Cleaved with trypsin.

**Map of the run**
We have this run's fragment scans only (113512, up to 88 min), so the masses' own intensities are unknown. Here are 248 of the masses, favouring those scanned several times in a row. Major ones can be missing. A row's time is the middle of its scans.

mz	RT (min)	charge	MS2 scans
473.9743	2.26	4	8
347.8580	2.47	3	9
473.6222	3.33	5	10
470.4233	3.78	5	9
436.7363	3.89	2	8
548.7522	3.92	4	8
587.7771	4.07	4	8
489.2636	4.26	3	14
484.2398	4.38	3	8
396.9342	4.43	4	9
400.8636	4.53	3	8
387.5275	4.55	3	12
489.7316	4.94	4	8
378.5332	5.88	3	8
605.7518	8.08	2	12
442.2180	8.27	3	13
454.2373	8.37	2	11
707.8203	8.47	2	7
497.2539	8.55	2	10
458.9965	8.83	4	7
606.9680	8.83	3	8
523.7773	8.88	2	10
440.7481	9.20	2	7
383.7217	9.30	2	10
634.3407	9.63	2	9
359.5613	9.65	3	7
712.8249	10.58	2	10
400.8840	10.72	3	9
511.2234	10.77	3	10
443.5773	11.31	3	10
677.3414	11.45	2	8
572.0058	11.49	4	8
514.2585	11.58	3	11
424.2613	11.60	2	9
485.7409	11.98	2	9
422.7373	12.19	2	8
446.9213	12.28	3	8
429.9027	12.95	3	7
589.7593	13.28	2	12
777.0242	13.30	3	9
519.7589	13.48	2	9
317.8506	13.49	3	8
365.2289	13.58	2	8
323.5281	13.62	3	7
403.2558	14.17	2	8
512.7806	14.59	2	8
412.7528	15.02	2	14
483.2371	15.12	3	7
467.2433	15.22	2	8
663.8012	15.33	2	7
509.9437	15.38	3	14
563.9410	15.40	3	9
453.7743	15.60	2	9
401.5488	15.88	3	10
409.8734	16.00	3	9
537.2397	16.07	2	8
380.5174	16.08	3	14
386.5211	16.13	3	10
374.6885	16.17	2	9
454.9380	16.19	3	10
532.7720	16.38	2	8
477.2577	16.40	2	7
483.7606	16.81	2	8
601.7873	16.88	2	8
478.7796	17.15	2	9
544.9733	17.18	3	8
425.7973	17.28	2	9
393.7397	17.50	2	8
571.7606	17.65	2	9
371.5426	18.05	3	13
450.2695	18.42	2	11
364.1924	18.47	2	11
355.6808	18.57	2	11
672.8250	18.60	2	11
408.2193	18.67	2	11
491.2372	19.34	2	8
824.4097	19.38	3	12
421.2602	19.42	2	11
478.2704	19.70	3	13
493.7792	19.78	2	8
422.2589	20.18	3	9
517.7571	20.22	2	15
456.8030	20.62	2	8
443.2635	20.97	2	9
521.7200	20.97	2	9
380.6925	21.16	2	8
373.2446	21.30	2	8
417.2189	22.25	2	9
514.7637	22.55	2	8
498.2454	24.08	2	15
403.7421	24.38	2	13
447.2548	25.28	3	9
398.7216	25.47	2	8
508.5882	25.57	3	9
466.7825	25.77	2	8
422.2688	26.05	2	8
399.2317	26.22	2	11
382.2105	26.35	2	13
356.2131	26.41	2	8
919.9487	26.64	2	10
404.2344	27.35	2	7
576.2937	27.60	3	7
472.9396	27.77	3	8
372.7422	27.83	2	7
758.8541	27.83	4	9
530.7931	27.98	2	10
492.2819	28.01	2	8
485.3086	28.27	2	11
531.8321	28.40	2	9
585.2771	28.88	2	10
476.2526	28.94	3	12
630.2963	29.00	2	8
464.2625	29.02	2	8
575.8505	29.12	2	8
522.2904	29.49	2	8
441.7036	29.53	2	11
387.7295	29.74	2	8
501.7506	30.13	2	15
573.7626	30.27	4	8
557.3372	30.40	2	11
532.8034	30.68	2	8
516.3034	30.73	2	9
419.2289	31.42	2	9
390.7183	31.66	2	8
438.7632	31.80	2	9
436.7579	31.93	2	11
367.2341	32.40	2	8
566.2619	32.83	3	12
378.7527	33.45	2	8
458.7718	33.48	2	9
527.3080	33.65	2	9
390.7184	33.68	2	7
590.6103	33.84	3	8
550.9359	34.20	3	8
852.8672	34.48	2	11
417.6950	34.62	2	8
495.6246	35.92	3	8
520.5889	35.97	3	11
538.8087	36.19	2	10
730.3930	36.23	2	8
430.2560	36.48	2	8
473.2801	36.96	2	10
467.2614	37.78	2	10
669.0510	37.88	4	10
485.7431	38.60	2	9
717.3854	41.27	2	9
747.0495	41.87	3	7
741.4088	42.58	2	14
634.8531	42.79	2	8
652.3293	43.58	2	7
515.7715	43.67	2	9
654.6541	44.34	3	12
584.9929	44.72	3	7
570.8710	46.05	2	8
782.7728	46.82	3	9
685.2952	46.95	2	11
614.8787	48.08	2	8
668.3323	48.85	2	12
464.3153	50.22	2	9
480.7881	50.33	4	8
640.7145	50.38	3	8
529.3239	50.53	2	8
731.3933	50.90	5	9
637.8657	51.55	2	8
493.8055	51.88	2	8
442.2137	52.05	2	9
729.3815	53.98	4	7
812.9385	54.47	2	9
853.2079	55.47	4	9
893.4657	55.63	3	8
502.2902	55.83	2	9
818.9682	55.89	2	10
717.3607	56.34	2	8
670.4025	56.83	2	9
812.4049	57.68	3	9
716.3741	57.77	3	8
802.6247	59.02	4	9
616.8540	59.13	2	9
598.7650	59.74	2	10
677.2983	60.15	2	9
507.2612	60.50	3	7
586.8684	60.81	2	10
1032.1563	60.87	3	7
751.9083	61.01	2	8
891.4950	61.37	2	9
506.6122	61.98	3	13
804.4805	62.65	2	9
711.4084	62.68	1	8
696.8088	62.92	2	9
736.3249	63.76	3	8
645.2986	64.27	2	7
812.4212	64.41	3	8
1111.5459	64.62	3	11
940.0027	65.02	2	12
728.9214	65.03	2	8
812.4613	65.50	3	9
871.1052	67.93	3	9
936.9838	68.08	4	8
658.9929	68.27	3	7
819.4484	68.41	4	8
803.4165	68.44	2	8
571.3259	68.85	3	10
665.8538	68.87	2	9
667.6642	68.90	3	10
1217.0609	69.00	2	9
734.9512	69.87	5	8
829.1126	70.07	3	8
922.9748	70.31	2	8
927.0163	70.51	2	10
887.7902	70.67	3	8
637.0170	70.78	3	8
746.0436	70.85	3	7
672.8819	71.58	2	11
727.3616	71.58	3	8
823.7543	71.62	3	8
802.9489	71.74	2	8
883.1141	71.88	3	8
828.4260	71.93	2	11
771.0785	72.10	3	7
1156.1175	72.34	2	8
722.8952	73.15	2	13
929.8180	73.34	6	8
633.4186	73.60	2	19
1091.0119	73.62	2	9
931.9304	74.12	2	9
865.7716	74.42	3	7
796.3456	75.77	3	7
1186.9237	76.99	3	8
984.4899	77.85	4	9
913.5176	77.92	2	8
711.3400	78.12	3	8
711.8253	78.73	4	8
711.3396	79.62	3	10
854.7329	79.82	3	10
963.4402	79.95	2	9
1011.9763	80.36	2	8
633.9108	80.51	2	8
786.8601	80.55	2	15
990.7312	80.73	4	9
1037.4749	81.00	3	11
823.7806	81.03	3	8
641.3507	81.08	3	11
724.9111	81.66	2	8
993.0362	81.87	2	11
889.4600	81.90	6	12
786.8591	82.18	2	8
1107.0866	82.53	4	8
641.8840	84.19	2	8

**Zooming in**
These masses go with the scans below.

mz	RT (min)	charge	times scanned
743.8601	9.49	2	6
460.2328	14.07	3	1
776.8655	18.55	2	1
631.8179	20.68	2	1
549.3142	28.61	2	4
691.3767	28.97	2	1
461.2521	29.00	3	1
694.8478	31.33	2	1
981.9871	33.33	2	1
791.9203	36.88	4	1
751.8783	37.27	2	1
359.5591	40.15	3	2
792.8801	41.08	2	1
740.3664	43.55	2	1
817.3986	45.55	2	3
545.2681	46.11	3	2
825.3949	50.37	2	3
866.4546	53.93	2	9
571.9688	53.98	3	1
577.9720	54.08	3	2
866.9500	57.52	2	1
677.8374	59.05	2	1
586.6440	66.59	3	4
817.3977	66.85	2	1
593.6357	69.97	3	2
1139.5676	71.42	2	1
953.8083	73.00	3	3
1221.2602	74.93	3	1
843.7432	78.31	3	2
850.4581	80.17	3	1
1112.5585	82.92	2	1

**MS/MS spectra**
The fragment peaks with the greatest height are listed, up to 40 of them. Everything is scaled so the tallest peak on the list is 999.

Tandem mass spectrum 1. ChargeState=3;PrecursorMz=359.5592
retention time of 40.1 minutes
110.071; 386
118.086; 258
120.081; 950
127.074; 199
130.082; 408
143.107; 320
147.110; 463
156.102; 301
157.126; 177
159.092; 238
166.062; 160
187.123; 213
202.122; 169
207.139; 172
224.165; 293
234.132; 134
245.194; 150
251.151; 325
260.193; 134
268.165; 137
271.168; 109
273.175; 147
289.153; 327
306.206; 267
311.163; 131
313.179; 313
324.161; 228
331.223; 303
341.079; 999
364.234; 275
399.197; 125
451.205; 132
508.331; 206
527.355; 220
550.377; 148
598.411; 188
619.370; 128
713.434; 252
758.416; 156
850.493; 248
Interpreted peaks: y1 +K (147.110), y2 +L (260.193), y5 +PVA (527.355), y6 +W (713.434), y7 +H (850.493), b3 +LIH (364.234), y4-NH3(2+) (207.139), internal PVA (268.165), imm H (110.071), imm W (159.092)
Best match: LIHWPVALK
Conf.: 0.98

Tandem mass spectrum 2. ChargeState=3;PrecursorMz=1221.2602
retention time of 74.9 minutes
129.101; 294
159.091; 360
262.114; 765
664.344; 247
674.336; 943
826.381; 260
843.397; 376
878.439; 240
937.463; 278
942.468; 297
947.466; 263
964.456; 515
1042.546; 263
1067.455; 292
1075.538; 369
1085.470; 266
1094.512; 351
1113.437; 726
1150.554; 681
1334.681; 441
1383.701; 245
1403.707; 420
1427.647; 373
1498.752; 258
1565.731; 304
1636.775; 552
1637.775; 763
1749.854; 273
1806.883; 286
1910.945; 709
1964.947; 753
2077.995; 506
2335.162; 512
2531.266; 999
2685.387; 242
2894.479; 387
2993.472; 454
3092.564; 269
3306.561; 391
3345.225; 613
Interpreted peaks: y6 (674.336), y10 (1094.512), y13 +FEG (1427.647), y15 +PI (1637.775), b9 (1042.546), b12 +NNI (1383.701), b13 +D (1498.752), b17 (1910.945), y1-H2O (129.101), b17-NH3(2+) (947.466)
Best match: IFSSM(ox)PHLINNIDINNALPIFEGGFTDPSDEVK with an M+1 precursor
Conf.: 0.45
Next best: IFSSM(ox)PHLINNIDINN(deam)ALPIFEGGFTDPSDEVK, 0.20; IFSSM(ox)PHLINNIDIN(deam)NALPIFEGGFTDPSDEVK, 0.15; IFSSMP(ox)HLINNIDINNALPIFEGGFTDPSDEVK with an M+1 precursor, 0.05

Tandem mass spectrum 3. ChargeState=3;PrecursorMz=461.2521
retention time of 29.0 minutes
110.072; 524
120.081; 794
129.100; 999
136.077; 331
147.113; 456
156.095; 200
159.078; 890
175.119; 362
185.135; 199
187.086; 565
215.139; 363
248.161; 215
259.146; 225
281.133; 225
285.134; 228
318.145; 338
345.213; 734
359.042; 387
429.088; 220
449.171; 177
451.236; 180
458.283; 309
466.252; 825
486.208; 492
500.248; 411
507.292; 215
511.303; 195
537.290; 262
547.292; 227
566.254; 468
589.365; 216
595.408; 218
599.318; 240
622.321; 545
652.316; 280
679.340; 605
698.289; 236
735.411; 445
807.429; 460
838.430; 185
Interpreted peaks: y1 +K (147.113), y2 +T (248.161), y3 +P (345.213), b2 +HF (285.134), b4 +SN (486.208), b6 +PD (698.289), imm H (110.072), imm F (120.081)
Best match: HFSNPDLLIPTK
Conf.: 0.99

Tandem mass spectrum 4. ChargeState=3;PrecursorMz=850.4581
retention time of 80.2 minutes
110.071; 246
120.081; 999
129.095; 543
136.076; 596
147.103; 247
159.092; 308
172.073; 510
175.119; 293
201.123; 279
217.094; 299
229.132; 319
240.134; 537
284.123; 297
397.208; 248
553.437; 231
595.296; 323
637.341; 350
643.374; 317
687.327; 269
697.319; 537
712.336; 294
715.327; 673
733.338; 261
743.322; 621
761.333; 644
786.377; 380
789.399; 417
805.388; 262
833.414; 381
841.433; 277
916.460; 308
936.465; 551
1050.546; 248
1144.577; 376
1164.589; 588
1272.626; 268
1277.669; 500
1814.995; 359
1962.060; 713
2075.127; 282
Interpreted peaks: y16 (1814.995), y17 +F (1962.060), y18 +I (2075.127), b2 +GN (172.073), imm F (120.081)
Best match: GNVGFIFTNESLQEIKDVIIANK
Conf.: 0.60

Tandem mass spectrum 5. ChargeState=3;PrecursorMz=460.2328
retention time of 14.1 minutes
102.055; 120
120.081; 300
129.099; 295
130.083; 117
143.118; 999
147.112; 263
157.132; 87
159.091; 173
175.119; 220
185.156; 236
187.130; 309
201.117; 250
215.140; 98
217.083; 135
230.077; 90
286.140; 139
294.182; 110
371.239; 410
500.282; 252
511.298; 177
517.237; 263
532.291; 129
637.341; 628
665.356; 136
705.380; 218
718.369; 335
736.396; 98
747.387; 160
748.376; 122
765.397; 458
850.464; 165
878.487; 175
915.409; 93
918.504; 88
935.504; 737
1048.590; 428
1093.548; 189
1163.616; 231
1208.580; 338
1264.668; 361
Interpreted peaks: y1 +K (147.112), y2 +F (294.182), y5 +EEL (665.356), y7 +GK (850.464), y10 +GGE (1093.548), y11 +D (1208.580), b3 +GID (286.140), a2 (143.118), internal DGG (230.077), imm E (102.055), imm F (120.081)
Best match: GIDGGEGKEELFK
Conf.: 0.99

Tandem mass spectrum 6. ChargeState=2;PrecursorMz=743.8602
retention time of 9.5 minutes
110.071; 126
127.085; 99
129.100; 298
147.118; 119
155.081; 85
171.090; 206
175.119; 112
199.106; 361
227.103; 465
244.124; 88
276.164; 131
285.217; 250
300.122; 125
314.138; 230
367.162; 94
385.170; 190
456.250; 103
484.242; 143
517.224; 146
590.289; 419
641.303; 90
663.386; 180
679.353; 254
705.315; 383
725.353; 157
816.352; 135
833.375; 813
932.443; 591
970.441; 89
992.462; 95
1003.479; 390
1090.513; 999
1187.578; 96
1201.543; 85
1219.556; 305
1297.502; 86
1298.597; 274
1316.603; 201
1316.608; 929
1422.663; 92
Interpreted peaks: y1 +R (175.119), y2 +T (276.164), y5 +GQE (590.289), y6 +D (705.315), y7 +Q (833.375), y8 +V (932.443), y9 +A (1003.479), y10 +S (1090.513), y11 +E (1219.556), y12 +P (1316.608), b5 (484.242), y7-NH3 (816.352), y11-H2O (1201.543), y12-H2O (1298.597), internal PE-CO (199.106), internal PE (227.103), internal PESA (385.170)
Best match: GLPESAVQDGQETR
Conf.: 0.99

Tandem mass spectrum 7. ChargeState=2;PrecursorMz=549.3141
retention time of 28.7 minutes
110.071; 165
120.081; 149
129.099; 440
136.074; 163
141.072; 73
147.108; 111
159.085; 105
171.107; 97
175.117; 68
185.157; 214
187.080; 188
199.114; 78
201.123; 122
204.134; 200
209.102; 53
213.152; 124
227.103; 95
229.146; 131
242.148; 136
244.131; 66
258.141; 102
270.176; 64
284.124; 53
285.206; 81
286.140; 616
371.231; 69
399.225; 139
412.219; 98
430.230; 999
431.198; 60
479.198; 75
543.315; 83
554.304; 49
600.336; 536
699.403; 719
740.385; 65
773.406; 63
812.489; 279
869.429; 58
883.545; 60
Interpreted peaks: y2 +GK (204.134), y4 +PE (430.230), y5 +L (543.315), y6 +G (600.336), y7 +V (699.403), y8 +I (812.489), b3 +ADV (286.140), b4 +I (399.225), y4-H2O (412.219), a4 (371.231), internal PE (227.103), internal PEG (284.124)
Best match: ADVIVGLPEGK
Conf.: 0.99

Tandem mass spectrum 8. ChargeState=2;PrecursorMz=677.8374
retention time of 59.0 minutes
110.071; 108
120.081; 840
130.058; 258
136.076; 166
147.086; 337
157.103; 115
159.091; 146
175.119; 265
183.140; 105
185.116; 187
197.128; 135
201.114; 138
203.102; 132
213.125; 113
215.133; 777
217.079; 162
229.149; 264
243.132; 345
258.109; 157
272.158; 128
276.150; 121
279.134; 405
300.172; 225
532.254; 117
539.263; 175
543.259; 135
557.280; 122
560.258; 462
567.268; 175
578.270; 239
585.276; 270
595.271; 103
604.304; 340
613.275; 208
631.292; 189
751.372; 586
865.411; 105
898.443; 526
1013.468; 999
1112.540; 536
Interpreted peaks: y1 +R (175.119), y7 (898.443), y8 +D (1013.468), y9 +V (1112.540), b2 +EL (243.132), b5 +VDF (604.304), b6 +F (751.372), b7 +N (865.411), imm F (120.081)
Best match: ELVDFFNDVTR
Conf.: 0.99

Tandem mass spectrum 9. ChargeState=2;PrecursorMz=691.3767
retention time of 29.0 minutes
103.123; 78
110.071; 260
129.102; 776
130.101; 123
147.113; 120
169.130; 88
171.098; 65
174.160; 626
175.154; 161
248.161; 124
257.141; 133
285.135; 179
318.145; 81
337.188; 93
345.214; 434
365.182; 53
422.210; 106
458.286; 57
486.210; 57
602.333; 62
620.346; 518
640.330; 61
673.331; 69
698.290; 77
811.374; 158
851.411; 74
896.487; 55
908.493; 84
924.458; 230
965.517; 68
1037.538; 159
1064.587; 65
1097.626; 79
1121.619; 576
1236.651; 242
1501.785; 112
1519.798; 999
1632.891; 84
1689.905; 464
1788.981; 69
The same neutral mass as scan 3, at another charge and at about the same time. Recurring here: scan 3's b2, b4, b6, y1, y2 and y3.
Interpreted peaks: y1 +K (147.113), y2 +T (248.161), y3 +P (345.214), y10 (1097.626), b2 +HF (285.135), b4 +SN (486.210), b6 +PD (698.290), b7 +L (811.374), b8 +L (924.458), b9 +I (1037.538), y1-H2O (129.102), a2 (257.141), imm H (110.071)
Best match: HFSNPDLLIPTK
Conf.: 0.99

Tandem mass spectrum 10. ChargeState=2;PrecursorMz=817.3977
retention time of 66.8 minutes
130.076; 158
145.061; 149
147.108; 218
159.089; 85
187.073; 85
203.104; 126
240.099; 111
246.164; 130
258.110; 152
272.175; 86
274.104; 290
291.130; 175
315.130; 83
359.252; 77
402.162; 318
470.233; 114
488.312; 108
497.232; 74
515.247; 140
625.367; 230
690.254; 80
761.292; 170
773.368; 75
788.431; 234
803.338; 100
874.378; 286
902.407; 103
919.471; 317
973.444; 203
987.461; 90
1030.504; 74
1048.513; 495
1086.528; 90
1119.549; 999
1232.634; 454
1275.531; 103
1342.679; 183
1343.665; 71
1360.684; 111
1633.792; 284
Interpreted peaks: y4 (488.312), y5 +H (625.367), y6 +Y (788.431), y7 +M (919.471), y8 +E (1048.513), y9 +A (1119.549), y10 +L (1232.634), y11 +Q (1360.684), b2 +SG (145.061), b3 +E (274.104), b4 +Q (402.162), b5 +L (515.247), b11 (1275.531), y8-H2O (1030.504), y11-H2O (1342.679), y11-NH3 (1343.665), b5-H2O (497.232), p (1633.792), internal GE (187.073), internal EQ-H2O (240.099), internal EQ (258.110), internal GEQ (315.130)
Best match: SGEQLAEMYHELVK
Conf.: 0.99

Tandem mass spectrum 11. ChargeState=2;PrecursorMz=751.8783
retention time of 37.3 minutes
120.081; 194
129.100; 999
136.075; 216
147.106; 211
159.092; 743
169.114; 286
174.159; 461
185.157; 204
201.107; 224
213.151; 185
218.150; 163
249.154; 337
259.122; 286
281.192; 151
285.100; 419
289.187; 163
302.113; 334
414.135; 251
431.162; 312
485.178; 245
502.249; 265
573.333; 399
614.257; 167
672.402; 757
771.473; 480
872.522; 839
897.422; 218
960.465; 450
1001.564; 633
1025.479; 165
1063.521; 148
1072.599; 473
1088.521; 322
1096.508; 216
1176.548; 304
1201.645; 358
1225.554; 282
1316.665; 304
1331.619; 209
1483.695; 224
Interpreted peaks: y2 +AK (218.150), y3 +A (289.187), y6 +ANV (573.333), y7 +V (672.402), y8 +V (771.473), y9 +T (872.522), y10 +E (1001.564), y11 +A (1072.599), y12 +E (1201.645), y13 +D (1316.665), b2 +WD (302.113), b3 +E (431.162), y1-H2O (129.100), imm W (159.092)
Best match: WDEAETVVANVAAK
Conf.: 0.99

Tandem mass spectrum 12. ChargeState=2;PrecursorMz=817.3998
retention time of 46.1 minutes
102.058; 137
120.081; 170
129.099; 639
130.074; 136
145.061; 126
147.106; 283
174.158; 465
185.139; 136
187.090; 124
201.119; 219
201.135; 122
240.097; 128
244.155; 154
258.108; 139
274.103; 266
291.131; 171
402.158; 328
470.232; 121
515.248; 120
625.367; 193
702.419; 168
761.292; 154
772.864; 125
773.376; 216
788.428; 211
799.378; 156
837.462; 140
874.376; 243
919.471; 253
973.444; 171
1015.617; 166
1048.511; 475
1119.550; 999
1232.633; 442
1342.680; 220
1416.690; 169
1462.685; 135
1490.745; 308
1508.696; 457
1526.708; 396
Same precursor as scan 10, but 21 min earlier. The peaks in common include that scan's b4, b5, y5, y6, y7, y8, y9 and y10.
Interpreted peaks: y5 (625.367), y6 +Y (788.428), y7 +M (919.471), y8 +E (1048.511), y9 +A (1119.550), y10 +L (1232.633), b2 +SG (145.061), b3 +E (274.103), b4 +Q (402.158), b5 +L (515.248), y11-H2O (1342.680)
Best match: SGEQLAEMYHELVK
Conf.: 0.99

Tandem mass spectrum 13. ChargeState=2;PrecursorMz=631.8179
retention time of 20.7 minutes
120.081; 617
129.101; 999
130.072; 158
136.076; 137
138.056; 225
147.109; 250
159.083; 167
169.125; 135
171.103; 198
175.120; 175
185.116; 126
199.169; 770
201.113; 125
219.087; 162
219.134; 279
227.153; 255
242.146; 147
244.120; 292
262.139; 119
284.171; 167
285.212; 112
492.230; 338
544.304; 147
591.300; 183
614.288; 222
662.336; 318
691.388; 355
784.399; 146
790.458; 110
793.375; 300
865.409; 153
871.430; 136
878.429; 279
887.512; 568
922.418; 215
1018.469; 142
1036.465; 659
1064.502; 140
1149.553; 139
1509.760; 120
Interpreted peaks: y2 +DK (262.139), y4 +TE (492.230), y5 +V (591.300), y6 +A (662.336), y7 +M (793.375), y8 +E (922.418), y9 +N (1036.465), y10 +L (1149.553), y1-H2O (129.101)
Best match: LLNEMAVTEDK
Conf.: 0.99
Likely also present: KIFTSDADFSGITNDHK [z=3] - y2 (284.171), y5 (614.288), y7 (784.399), y8 (871.430), b8 (878.429)

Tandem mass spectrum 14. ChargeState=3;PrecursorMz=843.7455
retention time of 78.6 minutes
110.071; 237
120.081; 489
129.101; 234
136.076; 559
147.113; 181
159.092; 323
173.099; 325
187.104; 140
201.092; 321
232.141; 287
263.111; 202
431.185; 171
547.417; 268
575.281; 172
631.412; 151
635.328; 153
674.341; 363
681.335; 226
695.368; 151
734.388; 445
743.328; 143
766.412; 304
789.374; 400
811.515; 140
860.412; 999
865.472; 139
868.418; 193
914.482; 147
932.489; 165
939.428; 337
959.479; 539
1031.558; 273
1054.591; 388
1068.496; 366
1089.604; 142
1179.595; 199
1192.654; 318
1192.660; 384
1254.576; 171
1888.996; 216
Interpreted peaks: y2 +GR (232.141), y5 +EVD (575.281), y6 +V (674.341), y7 +D (789.374), y8 +A (860.412), y9 +V (959.479), b6 (734.388), b8 +PT (932.489), b9 +V (1031.558), b8-H2O (914.482), imm F (120.081), imm Y (136.076)
Best match: FPQVYVPTVFDNYVADVEVDGR
Conf.: 0.90

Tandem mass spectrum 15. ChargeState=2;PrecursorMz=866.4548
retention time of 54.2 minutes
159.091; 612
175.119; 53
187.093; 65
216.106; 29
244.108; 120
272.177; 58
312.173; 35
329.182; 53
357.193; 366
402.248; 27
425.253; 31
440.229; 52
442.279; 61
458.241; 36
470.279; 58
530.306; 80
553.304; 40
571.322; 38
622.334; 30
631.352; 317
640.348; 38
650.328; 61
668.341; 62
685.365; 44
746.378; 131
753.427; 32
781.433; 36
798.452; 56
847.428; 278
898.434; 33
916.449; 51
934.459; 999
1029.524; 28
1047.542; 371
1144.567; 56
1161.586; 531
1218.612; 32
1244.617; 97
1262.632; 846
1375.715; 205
Interpreted peaks: y1 +R (175.119), y3 +NL (402.248), y5 +GA (530.306), y6 +T (631.352), y7 +D (746.378), y8 +T (847.428), y9 +S (934.459), y10 +L (1047.542), y11 +N (1161.586), y12 +T (1262.632), y13 +L (1375.715), b3 +LGW (357.193), b4 +L (470.279), b5 +T (571.322), b6 +N (685.365), b7 +L (798.452), y9-H2O (916.449), y10-H2O (1029.524), y11-NH3 (1144.567), y12-H2O (1244.617), b6-NH3 (668.341), a4 (442.279), internal GW (244.108), internal LTN (329.182), internal GWLT (458.241), imm W (159.091)
Best match: LGWLTNLSTDTGANLR
Conf.: 0.99

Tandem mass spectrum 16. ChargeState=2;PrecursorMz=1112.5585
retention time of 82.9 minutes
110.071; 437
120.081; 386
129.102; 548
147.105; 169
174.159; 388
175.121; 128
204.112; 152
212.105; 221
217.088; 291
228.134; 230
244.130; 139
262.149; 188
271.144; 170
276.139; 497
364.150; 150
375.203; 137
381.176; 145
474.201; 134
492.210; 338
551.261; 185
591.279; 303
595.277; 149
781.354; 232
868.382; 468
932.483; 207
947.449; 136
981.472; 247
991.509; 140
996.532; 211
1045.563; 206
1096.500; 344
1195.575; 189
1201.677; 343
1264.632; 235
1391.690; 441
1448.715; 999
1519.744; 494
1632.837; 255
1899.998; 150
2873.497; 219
Interpreted peaks: y5 (595.277), y6 +W (781.354), y7 +S (868.382), y8 +I (981.472), y9 +D (1096.500), y10 +V (1195.575), y12 +PV (1391.690), y13 +G (1448.715), y14 +A (1519.744), y15 +L (1632.837), b3 +SEF (364.150), b4 +Q (492.210), b5 +V (591.279), y1-H2O (129.102), b4-H2O (474.201), internal QV (228.134), internal FQV (375.203), imm F (120.081)
Best match: SEFQVLAGPVVDISWDFEGK with an M+1 precursor
Conf.: 0.99

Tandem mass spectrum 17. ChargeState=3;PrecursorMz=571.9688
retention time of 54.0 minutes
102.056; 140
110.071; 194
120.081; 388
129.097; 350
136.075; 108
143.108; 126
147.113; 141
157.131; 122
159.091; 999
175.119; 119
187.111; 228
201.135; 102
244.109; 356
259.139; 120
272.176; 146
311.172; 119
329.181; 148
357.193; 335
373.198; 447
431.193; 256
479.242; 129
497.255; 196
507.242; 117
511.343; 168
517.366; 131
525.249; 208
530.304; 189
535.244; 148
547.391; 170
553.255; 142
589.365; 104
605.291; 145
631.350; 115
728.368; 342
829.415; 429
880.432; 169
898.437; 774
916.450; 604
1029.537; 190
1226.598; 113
Against scan 15, the neutral mass is about 18.01 Da lighter. The peaks in common include that scan's b3, y1, y5 and y6. Shifted by that mass: scan 15's y7 to 728.368, y8 to 829.415, y9 to 916.450, y10 to 1029.537.
Interpreted peaks: y1 +R (175.119), y5 (530.304), y6 +T (631.350), y7 +D(-h2o) (728.368), y8 +T (829.415), y9 +S (916.450), y10 +L (1029.537), b3 +LGW (357.193), y9-H2O (898.437), internal GW (244.109), internal LTN-H2O (311.172), internal LTN (329.181), imm W (159.091)
Best match: LGWLTNLSTD(-h2o)TGANLR
Conf.: 0.80
Next best: LGWLTNLST(-h2o)DTGANLR, 0.05

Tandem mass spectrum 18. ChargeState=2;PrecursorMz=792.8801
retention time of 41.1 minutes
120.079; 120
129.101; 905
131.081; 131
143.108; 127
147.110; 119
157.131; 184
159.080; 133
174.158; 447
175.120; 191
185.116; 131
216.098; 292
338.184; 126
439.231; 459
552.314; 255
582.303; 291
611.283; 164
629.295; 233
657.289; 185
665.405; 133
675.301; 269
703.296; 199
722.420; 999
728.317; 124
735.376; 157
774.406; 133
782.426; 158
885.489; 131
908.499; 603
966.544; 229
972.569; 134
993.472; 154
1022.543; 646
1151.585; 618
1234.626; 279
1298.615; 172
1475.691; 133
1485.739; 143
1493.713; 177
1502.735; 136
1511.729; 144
Interpreted peaks: y1 +R (175.120), y2 +Y (338.184), y3 +T (439.231), y4 +I (552.314), y5 +L (665.405), y6 +G (722.420), y7 +W (908.499), y8 +N (1022.543), y9 +E (1151.585), y10 +M(ox) (1298.615), b3 +SAG (216.098), y10-CH4SO (1234.626), a2 (131.081)
Best match: SAGAM(ox)ENWGLITYR
Conf.: 0.99

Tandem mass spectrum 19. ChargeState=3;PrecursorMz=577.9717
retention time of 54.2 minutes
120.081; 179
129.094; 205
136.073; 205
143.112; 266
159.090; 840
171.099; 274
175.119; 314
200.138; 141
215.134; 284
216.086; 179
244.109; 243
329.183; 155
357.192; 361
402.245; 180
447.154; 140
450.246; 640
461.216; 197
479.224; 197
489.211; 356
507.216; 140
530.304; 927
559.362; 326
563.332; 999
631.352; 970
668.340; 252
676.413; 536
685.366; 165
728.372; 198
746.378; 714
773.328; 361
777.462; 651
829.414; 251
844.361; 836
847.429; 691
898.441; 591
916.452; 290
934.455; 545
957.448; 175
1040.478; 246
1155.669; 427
Same neutral mass as scan 15, in a different charge state and at about the same time. Shared peaks include scan 15's b6, y1, y3, y5, y6, y7, y8 and y9.
Interpreted peaks: y1 +R (175.119), y3 +NL (402.245), y5 +GA (530.304), y6 +T (631.352), y7 +D (746.378), y8 +T (847.429), y9 +S (934.455), b3 +LGW (357.192), b6 +LTN (685.366), y7-H2O (728.372), y8-H2O (829.414), y9-H2O (916.452), b6-NH3 (668.340), internal GW (244.109), internal LTN (329.183), imm W (159.090)
Best match: LGWLTNLSTDTGANLR
Conf.: 0.99

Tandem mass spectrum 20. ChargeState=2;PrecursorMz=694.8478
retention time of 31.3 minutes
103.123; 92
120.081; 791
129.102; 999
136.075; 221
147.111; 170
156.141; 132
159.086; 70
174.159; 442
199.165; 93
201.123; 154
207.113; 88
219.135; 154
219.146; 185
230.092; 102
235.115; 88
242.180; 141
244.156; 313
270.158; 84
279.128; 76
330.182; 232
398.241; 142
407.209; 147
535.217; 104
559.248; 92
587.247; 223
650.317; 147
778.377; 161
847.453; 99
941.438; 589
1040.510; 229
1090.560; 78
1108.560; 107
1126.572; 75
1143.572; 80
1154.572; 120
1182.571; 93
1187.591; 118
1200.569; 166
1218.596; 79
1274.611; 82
Interpreted peaks: y1 +K (147.111), y5 (650.317), y6 +Q (778.377), y7 +Y (941.438), y8 +V (1040.510), y9 +F (1187.591), y10 +S (1274.611), b2 +LS (201.123), y1-H2O (129.102), b3-H2O (330.182), internal YQNE (535.217), imm F (120.081), imm Y (136.075)
Best match: LSFVYQNEYPK with an M+1 precursor
Conf.: 0.99

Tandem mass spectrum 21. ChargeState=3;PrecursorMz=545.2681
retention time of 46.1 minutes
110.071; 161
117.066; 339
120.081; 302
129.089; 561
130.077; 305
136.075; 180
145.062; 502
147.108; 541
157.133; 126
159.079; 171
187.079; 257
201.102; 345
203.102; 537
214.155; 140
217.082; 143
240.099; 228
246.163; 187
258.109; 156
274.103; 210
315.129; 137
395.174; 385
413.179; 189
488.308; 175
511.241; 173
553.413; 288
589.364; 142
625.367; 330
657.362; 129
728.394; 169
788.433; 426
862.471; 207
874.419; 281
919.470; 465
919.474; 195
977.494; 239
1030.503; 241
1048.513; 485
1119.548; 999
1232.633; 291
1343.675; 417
Same neutral mass as scan 10, at another charge, but 21 min earlier. The peaks in common include that scan's b3, y4, y5, y6, y7, y8, y9 and y10.
Interpreted peaks: y4 (488.308), y5 +H (625.367), y6 +Y (788.433), y7 +M (919.470), y8 +E (1048.513), y9 +A (1119.548), y10 +L (1232.633), b2 +SG (145.062), b3 +E (274.103), y8-H2O (1030.503), y11-NH3 (1343.675), a2 (117.066), internal EQ-H2O (240.099), internal EQ (258.109), internal GEQ (315.129), imm H (110.071), imm Y (136.075)
Best match: SGEQLAEMYHELVK
Conf.: 0.99

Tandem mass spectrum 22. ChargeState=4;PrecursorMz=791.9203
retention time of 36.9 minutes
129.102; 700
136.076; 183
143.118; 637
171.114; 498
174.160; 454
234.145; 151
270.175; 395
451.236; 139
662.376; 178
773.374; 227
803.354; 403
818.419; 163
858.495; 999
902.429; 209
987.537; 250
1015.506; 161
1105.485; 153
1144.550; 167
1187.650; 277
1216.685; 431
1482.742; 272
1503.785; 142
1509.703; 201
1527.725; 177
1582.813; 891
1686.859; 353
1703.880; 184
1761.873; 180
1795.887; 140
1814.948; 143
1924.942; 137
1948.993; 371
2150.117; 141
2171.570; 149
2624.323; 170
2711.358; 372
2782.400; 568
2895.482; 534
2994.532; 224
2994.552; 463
Interpreted peaks: y2 +SK (234.145), y6 (662.376), y8 +PV (858.495), y9 +E (987.537), y11 +SL (1187.650), y18 (1948.993), y24 (2624.323), y25 +S (2711.358), y26 +A (2782.400), y27 +L (2895.482), y28 +V (2994.552), b2 +AV (171.114), b12 (1216.685), b17 (1686.859), b18 +K (1814.948), y1-H2O (129.102), a2 (143.118), imm Y (136.076)
Best match: AVVLASHLGRPN(deam)GSPNDKYSLEPVSVELSK
Conf.: 0.75

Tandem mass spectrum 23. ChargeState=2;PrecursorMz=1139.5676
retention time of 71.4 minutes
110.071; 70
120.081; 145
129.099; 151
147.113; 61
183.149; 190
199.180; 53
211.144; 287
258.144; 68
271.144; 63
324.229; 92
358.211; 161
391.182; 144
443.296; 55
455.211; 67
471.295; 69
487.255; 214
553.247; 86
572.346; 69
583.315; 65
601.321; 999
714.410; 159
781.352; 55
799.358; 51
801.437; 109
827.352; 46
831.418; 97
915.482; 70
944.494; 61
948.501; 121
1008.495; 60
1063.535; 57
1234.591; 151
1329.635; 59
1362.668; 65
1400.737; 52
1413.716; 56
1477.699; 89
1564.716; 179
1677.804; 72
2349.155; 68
Interpreted peaks: y1 +K (147.113), y3 +DE (391.182), y5 +PI (601.321), y6 +L (714.410), y7 +S (801.437), y8 +F (948.501), y9 +D (1063.535), y11 +GN (1234.591), y12 +Q (1362.668), y13 +D (1477.699), y14 +S (1564.716), y15 +I (1677.804), b2 +LP (211.144), b3 +I (324.229), b4 +F (471.295), b8 (915.482), b12 (1329.635), y2-H2O (258.144), y5-H2O (583.315), a2 (183.149), internal PIF (358.211), internal PIDE (455.211), internal PIFE (487.255), imm F (120.081)
Best match: LPIFEISDQGNDFSLPIDEK with an M+1 precursor
Conf.: 0.99

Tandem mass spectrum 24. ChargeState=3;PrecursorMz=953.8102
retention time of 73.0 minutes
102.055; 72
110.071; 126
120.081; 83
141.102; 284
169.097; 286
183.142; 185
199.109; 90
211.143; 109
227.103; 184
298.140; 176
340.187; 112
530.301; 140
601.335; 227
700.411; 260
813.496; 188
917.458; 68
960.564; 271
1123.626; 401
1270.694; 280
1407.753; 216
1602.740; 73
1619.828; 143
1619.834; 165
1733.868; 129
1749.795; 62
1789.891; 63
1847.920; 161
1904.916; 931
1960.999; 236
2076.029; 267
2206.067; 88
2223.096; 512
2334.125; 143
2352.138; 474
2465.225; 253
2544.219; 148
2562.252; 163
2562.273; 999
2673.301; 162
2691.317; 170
Interpreted peaks: y5 (530.301), y7 +VA (700.411), y8 +I (813.496), y9 +F (960.564), y10 +Y (1123.626), y11 +F (1270.694), y12 +H (1407.753), y14 +PD (1619.834), y15 +N (1733.868), y16 +N (1847.920), y17 +I (1960.999), y18 +D (2076.029), y19 +F (2223.096), y20 +E (2352.138), y21 +L (2465.225), y22 +P (2562.273), y23 +E (2691.317), b2 +AP (169.097), b3 +E (298.140), y19-NH3 (2206.067), y20-H2O (2334.125), y23-H2O (2673.301), a2 (141.102), internal PE-CO (199.109), internal PL (211.143), internal PE (227.103), internal EPL (340.187), imm E (102.055), imm H (110.071), imm F (120.081)
Best match: APEPLEFDINNPDHFYFIVAGANLR
Conf.: 0.99

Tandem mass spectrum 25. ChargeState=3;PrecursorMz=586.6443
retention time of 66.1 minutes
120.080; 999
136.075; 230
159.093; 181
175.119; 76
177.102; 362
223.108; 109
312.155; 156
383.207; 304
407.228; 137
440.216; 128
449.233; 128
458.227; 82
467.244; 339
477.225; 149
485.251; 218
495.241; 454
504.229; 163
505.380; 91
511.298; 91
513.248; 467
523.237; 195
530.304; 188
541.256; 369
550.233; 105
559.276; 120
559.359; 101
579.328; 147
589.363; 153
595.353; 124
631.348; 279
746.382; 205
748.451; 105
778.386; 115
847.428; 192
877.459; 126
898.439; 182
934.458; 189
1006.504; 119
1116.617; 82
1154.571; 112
Interpreted peaks: y1 +R (175.119), y5 (530.304), y6 +T (631.348), y7 +D (746.382), y8 +T (847.428), y9 +S (934.458), b3 +(+26)-LGW (383.207), b5-H2O (579.328), imm W (159.093)
Best match: (+26)-LGWLTNLSTDTGANLR
Conf.: 0.35

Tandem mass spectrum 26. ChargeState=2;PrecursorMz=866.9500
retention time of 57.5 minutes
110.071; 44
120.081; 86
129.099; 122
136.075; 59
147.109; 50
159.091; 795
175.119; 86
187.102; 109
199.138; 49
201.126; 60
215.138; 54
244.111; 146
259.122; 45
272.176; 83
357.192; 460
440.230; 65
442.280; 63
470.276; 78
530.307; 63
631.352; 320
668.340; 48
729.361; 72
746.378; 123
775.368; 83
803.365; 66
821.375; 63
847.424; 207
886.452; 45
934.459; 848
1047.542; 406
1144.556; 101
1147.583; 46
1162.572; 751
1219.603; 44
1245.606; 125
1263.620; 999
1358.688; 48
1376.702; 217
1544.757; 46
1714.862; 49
Against scan 15, this peptide measures about 0.99 Da heavier. The peaks in common include that scan's b4, y1, y5, y6, y7, y8, y9 and y10. Shifted by that mass: scan 15's y11 to 1162.572, y12 to 1263.620, y13 to 1376.702.
Interpreted peaks: y1 +R (175.119), y5 (530.307), y6 +T (631.352), y7 +D (746.378), y8 +T (847.424), y9 +S (934.459), y10 +L (1047.542), y11 +N(deam) (1162.572), y12 +T (1263.620), y13 +L (1376.702), b3 +LGW (357.192), b4 +L (470.276), y11-H2O (1144.556), y12-H2O (1245.606), y13-H2O (1358.688), y14-H2O (1544.757), b6-H2O (668.340), a4 (442.280), internal LT (215.138), imm W (159.091)
Best match: LGWLTN(deam)LSTDTGANLR
Conf.: 0.99

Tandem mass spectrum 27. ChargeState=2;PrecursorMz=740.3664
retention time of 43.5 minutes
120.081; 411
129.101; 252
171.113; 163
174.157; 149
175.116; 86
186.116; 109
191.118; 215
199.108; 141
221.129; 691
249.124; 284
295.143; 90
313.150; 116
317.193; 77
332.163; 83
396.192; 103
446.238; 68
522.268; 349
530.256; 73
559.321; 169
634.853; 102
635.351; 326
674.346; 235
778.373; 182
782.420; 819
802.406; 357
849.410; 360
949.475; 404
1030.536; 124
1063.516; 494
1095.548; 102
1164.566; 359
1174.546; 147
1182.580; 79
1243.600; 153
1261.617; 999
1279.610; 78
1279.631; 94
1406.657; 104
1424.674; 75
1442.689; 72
Interpreted peaks: y1 +R (175.116), y3 +AA (317.193), y4 +E (446.238), y5 +L (559.321), y6 +D (674.346), y7 +Q (802.406), y8 +F (949.475), y9 +N (1063.516), y10 +T (1164.566), y11 +P (1261.617), y11-H2O (1243.600), a2 (191.118), internal PT-CO (171.113), internal PT (199.108), internal PTN (313.150), imm F (120.081)
Best match: AFPTNFQDLEAAR
Conf.: 0.99

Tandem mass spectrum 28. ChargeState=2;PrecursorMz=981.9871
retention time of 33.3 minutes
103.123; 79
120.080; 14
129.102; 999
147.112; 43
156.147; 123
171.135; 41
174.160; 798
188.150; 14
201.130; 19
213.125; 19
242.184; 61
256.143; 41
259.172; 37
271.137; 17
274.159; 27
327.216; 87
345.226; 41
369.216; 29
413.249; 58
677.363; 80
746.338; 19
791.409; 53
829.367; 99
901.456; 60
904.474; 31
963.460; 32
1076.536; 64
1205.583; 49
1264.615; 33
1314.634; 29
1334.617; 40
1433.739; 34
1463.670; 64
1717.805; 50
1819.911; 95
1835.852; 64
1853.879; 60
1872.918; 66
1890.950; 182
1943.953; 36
Interpreted peaks: y1 +K (147.112), y6 (677.363), y7 +N (791.409), y8 +I (904.474), y10 +GD (1076.536), y11 +E (1205.583), y12 +E (1334.617), y13 +E (1463.670), y1-H2O (129.102), b4-H2O (369.216)
Best match: VSSLIEEEGDINPQYAAK
Conf.: 0.90

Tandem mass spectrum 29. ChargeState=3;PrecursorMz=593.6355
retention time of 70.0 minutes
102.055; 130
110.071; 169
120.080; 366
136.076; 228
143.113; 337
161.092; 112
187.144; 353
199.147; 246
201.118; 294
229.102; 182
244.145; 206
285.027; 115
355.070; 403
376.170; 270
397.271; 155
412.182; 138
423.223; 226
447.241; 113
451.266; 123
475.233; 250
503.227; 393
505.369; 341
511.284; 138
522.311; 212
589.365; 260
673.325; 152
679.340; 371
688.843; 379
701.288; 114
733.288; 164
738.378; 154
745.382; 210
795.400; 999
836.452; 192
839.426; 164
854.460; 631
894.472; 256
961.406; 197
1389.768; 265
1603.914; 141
Interpreted peaks: y3 +LYR (451.266), y6 +SEA (738.378), y7 +G (795.400), y8 +V (894.472), y12(2+) (688.843), y13(2+) +I (745.382), y15(2+) +ST (839.426), a2 (161.092), imm E (102.055), imm F (120.080), imm Y (136.076)
Best match: TSTIEAFLVGSEALYR, carrying a sodium ion in place of a proton (+21.982 Da) at an undetermined site
Conf.: 0.90

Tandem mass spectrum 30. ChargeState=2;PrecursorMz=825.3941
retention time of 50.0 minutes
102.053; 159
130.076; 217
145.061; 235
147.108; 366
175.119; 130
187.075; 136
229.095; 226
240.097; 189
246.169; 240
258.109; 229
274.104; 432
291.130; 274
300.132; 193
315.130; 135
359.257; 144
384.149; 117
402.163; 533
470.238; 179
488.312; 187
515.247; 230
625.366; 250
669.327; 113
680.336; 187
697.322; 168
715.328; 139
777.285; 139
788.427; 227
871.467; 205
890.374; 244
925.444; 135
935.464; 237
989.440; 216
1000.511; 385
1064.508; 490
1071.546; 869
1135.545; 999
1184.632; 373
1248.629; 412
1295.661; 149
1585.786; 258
Compared with scan 12, this peptide measures about 15.99 Da heavier. Recurring here: that scan's b2, b3, b4, b5, y5 and y6. Shifted by that mass: that scan's y7 to 935.464, y8 to 1064.508, y9 to 1135.545, y10 to 1248.629.
Interpreted peaks: y4 (488.312), y5 +H (625.366), y6 +Y (788.427), y7 +M(ox) (935.464), y8 +E (1064.508), y9 +A (1135.545), y10 +L (1248.629), b2 +SG (145.061), b3 +E (274.104), b4 +Q (402.163), b5 +L (515.247), b7 +AE (715.328), y7-CH4SO (871.467), y8-CH4SO (1000.511), y9-CH4SO (1071.546), y10-CH4SO (1184.632), y11-NH3(2+) (680.336), b4-H2O (384.149), b7-H2O (697.322), internal EQ-H2O (240.097), internal EQ (258.109), internal GEQ (315.130)
Best match: SGEQLAEM(ox)YHELVK
Conf.: 0.99

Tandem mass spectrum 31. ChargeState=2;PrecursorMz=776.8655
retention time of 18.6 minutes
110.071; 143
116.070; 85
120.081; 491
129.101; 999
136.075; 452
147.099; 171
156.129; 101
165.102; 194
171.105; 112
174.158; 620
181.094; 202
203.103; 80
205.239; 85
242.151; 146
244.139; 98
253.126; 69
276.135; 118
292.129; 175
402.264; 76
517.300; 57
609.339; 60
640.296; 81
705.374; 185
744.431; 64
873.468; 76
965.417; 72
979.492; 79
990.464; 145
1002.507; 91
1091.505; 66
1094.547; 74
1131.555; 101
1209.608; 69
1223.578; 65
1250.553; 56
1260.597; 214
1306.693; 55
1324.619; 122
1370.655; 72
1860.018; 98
Interpreted peaks: y5 (517.300), y7 +NI (744.431), y8 +E (873.468), y9 +E (1002.507), y10 +E (1131.555), y11 +E (1260.597), b2 +YQ (292.129), y1-H2O (129.101), y12-H2O (1370.655), imm Y (136.075)
Best match: YQEEEENIDAAIK with an M+1 precursor
Conf.: 0.99

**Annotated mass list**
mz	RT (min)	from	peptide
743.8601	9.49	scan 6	GLPESAVQDGQETR
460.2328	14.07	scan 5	GIDGGEGKEELFK
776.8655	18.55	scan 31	YQEEEENIDAAIK with an M+1 precursor
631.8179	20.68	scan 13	LLNEMAVTEDK
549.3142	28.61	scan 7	ADVIVGLPEGK
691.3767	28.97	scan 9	HFSNPDLLIPTK
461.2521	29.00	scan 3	HFSNPDLLIPTK
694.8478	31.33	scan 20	LSFVYQNEYPK with an M+1 precursor
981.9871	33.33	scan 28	VSSLIEEEGDINPQYAAK
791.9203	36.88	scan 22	AVVLASHLGRPN(deam)GSPNDKYSLEPVSVELSK (uncertain)
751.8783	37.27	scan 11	WDEAETVVANVAAK
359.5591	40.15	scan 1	LIHWPVALK
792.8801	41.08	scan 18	SAGAM(ox)ENWGLITYR
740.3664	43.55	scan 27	AFPTNFQDLEAAR
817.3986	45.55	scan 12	SGEQLAEMYHELVK
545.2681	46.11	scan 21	SGEQLAEMYHELVK
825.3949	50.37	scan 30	SGEQLAEM(ox)YHELVK
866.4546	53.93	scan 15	LGWLTNLSTDTGANLR
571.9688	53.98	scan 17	LGWLTNLSTD(-h2o)TGANLR (site uncertain)
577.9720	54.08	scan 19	LGWLTNLSTDTGANLR
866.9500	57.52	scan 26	LGWLTN(deam)LSTDTGANLR
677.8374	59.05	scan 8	ELVDFFNDVTR
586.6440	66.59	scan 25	(+26)-LGWLTNLSTDTGANLR (only a guess)
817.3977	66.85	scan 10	SGEQLAEMYHELVK
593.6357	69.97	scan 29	TSTIEAFLVGSEALYR with a sodium ion in place of a proton (+21.982 Da); the site is not settled
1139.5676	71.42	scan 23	LPIFEISDQGNDFSLPIDEK with an M+1 precursor
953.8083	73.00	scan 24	APEPLEFDINNPDHFYFIVAGANLR
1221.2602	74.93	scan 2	IFSSM(ox)PHLINNIDINNALPIFEGGFTDPSDEVK with an M+1 precursor (modification uncertain)
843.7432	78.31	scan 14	FPQVYVPTVFDNYVADVEVDGR
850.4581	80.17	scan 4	GNVGFIFTNESLQEIKDVIIANK (uncertain)
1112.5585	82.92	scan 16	SEFQVLAGPVVDISWDFEGK with an M+1 precursor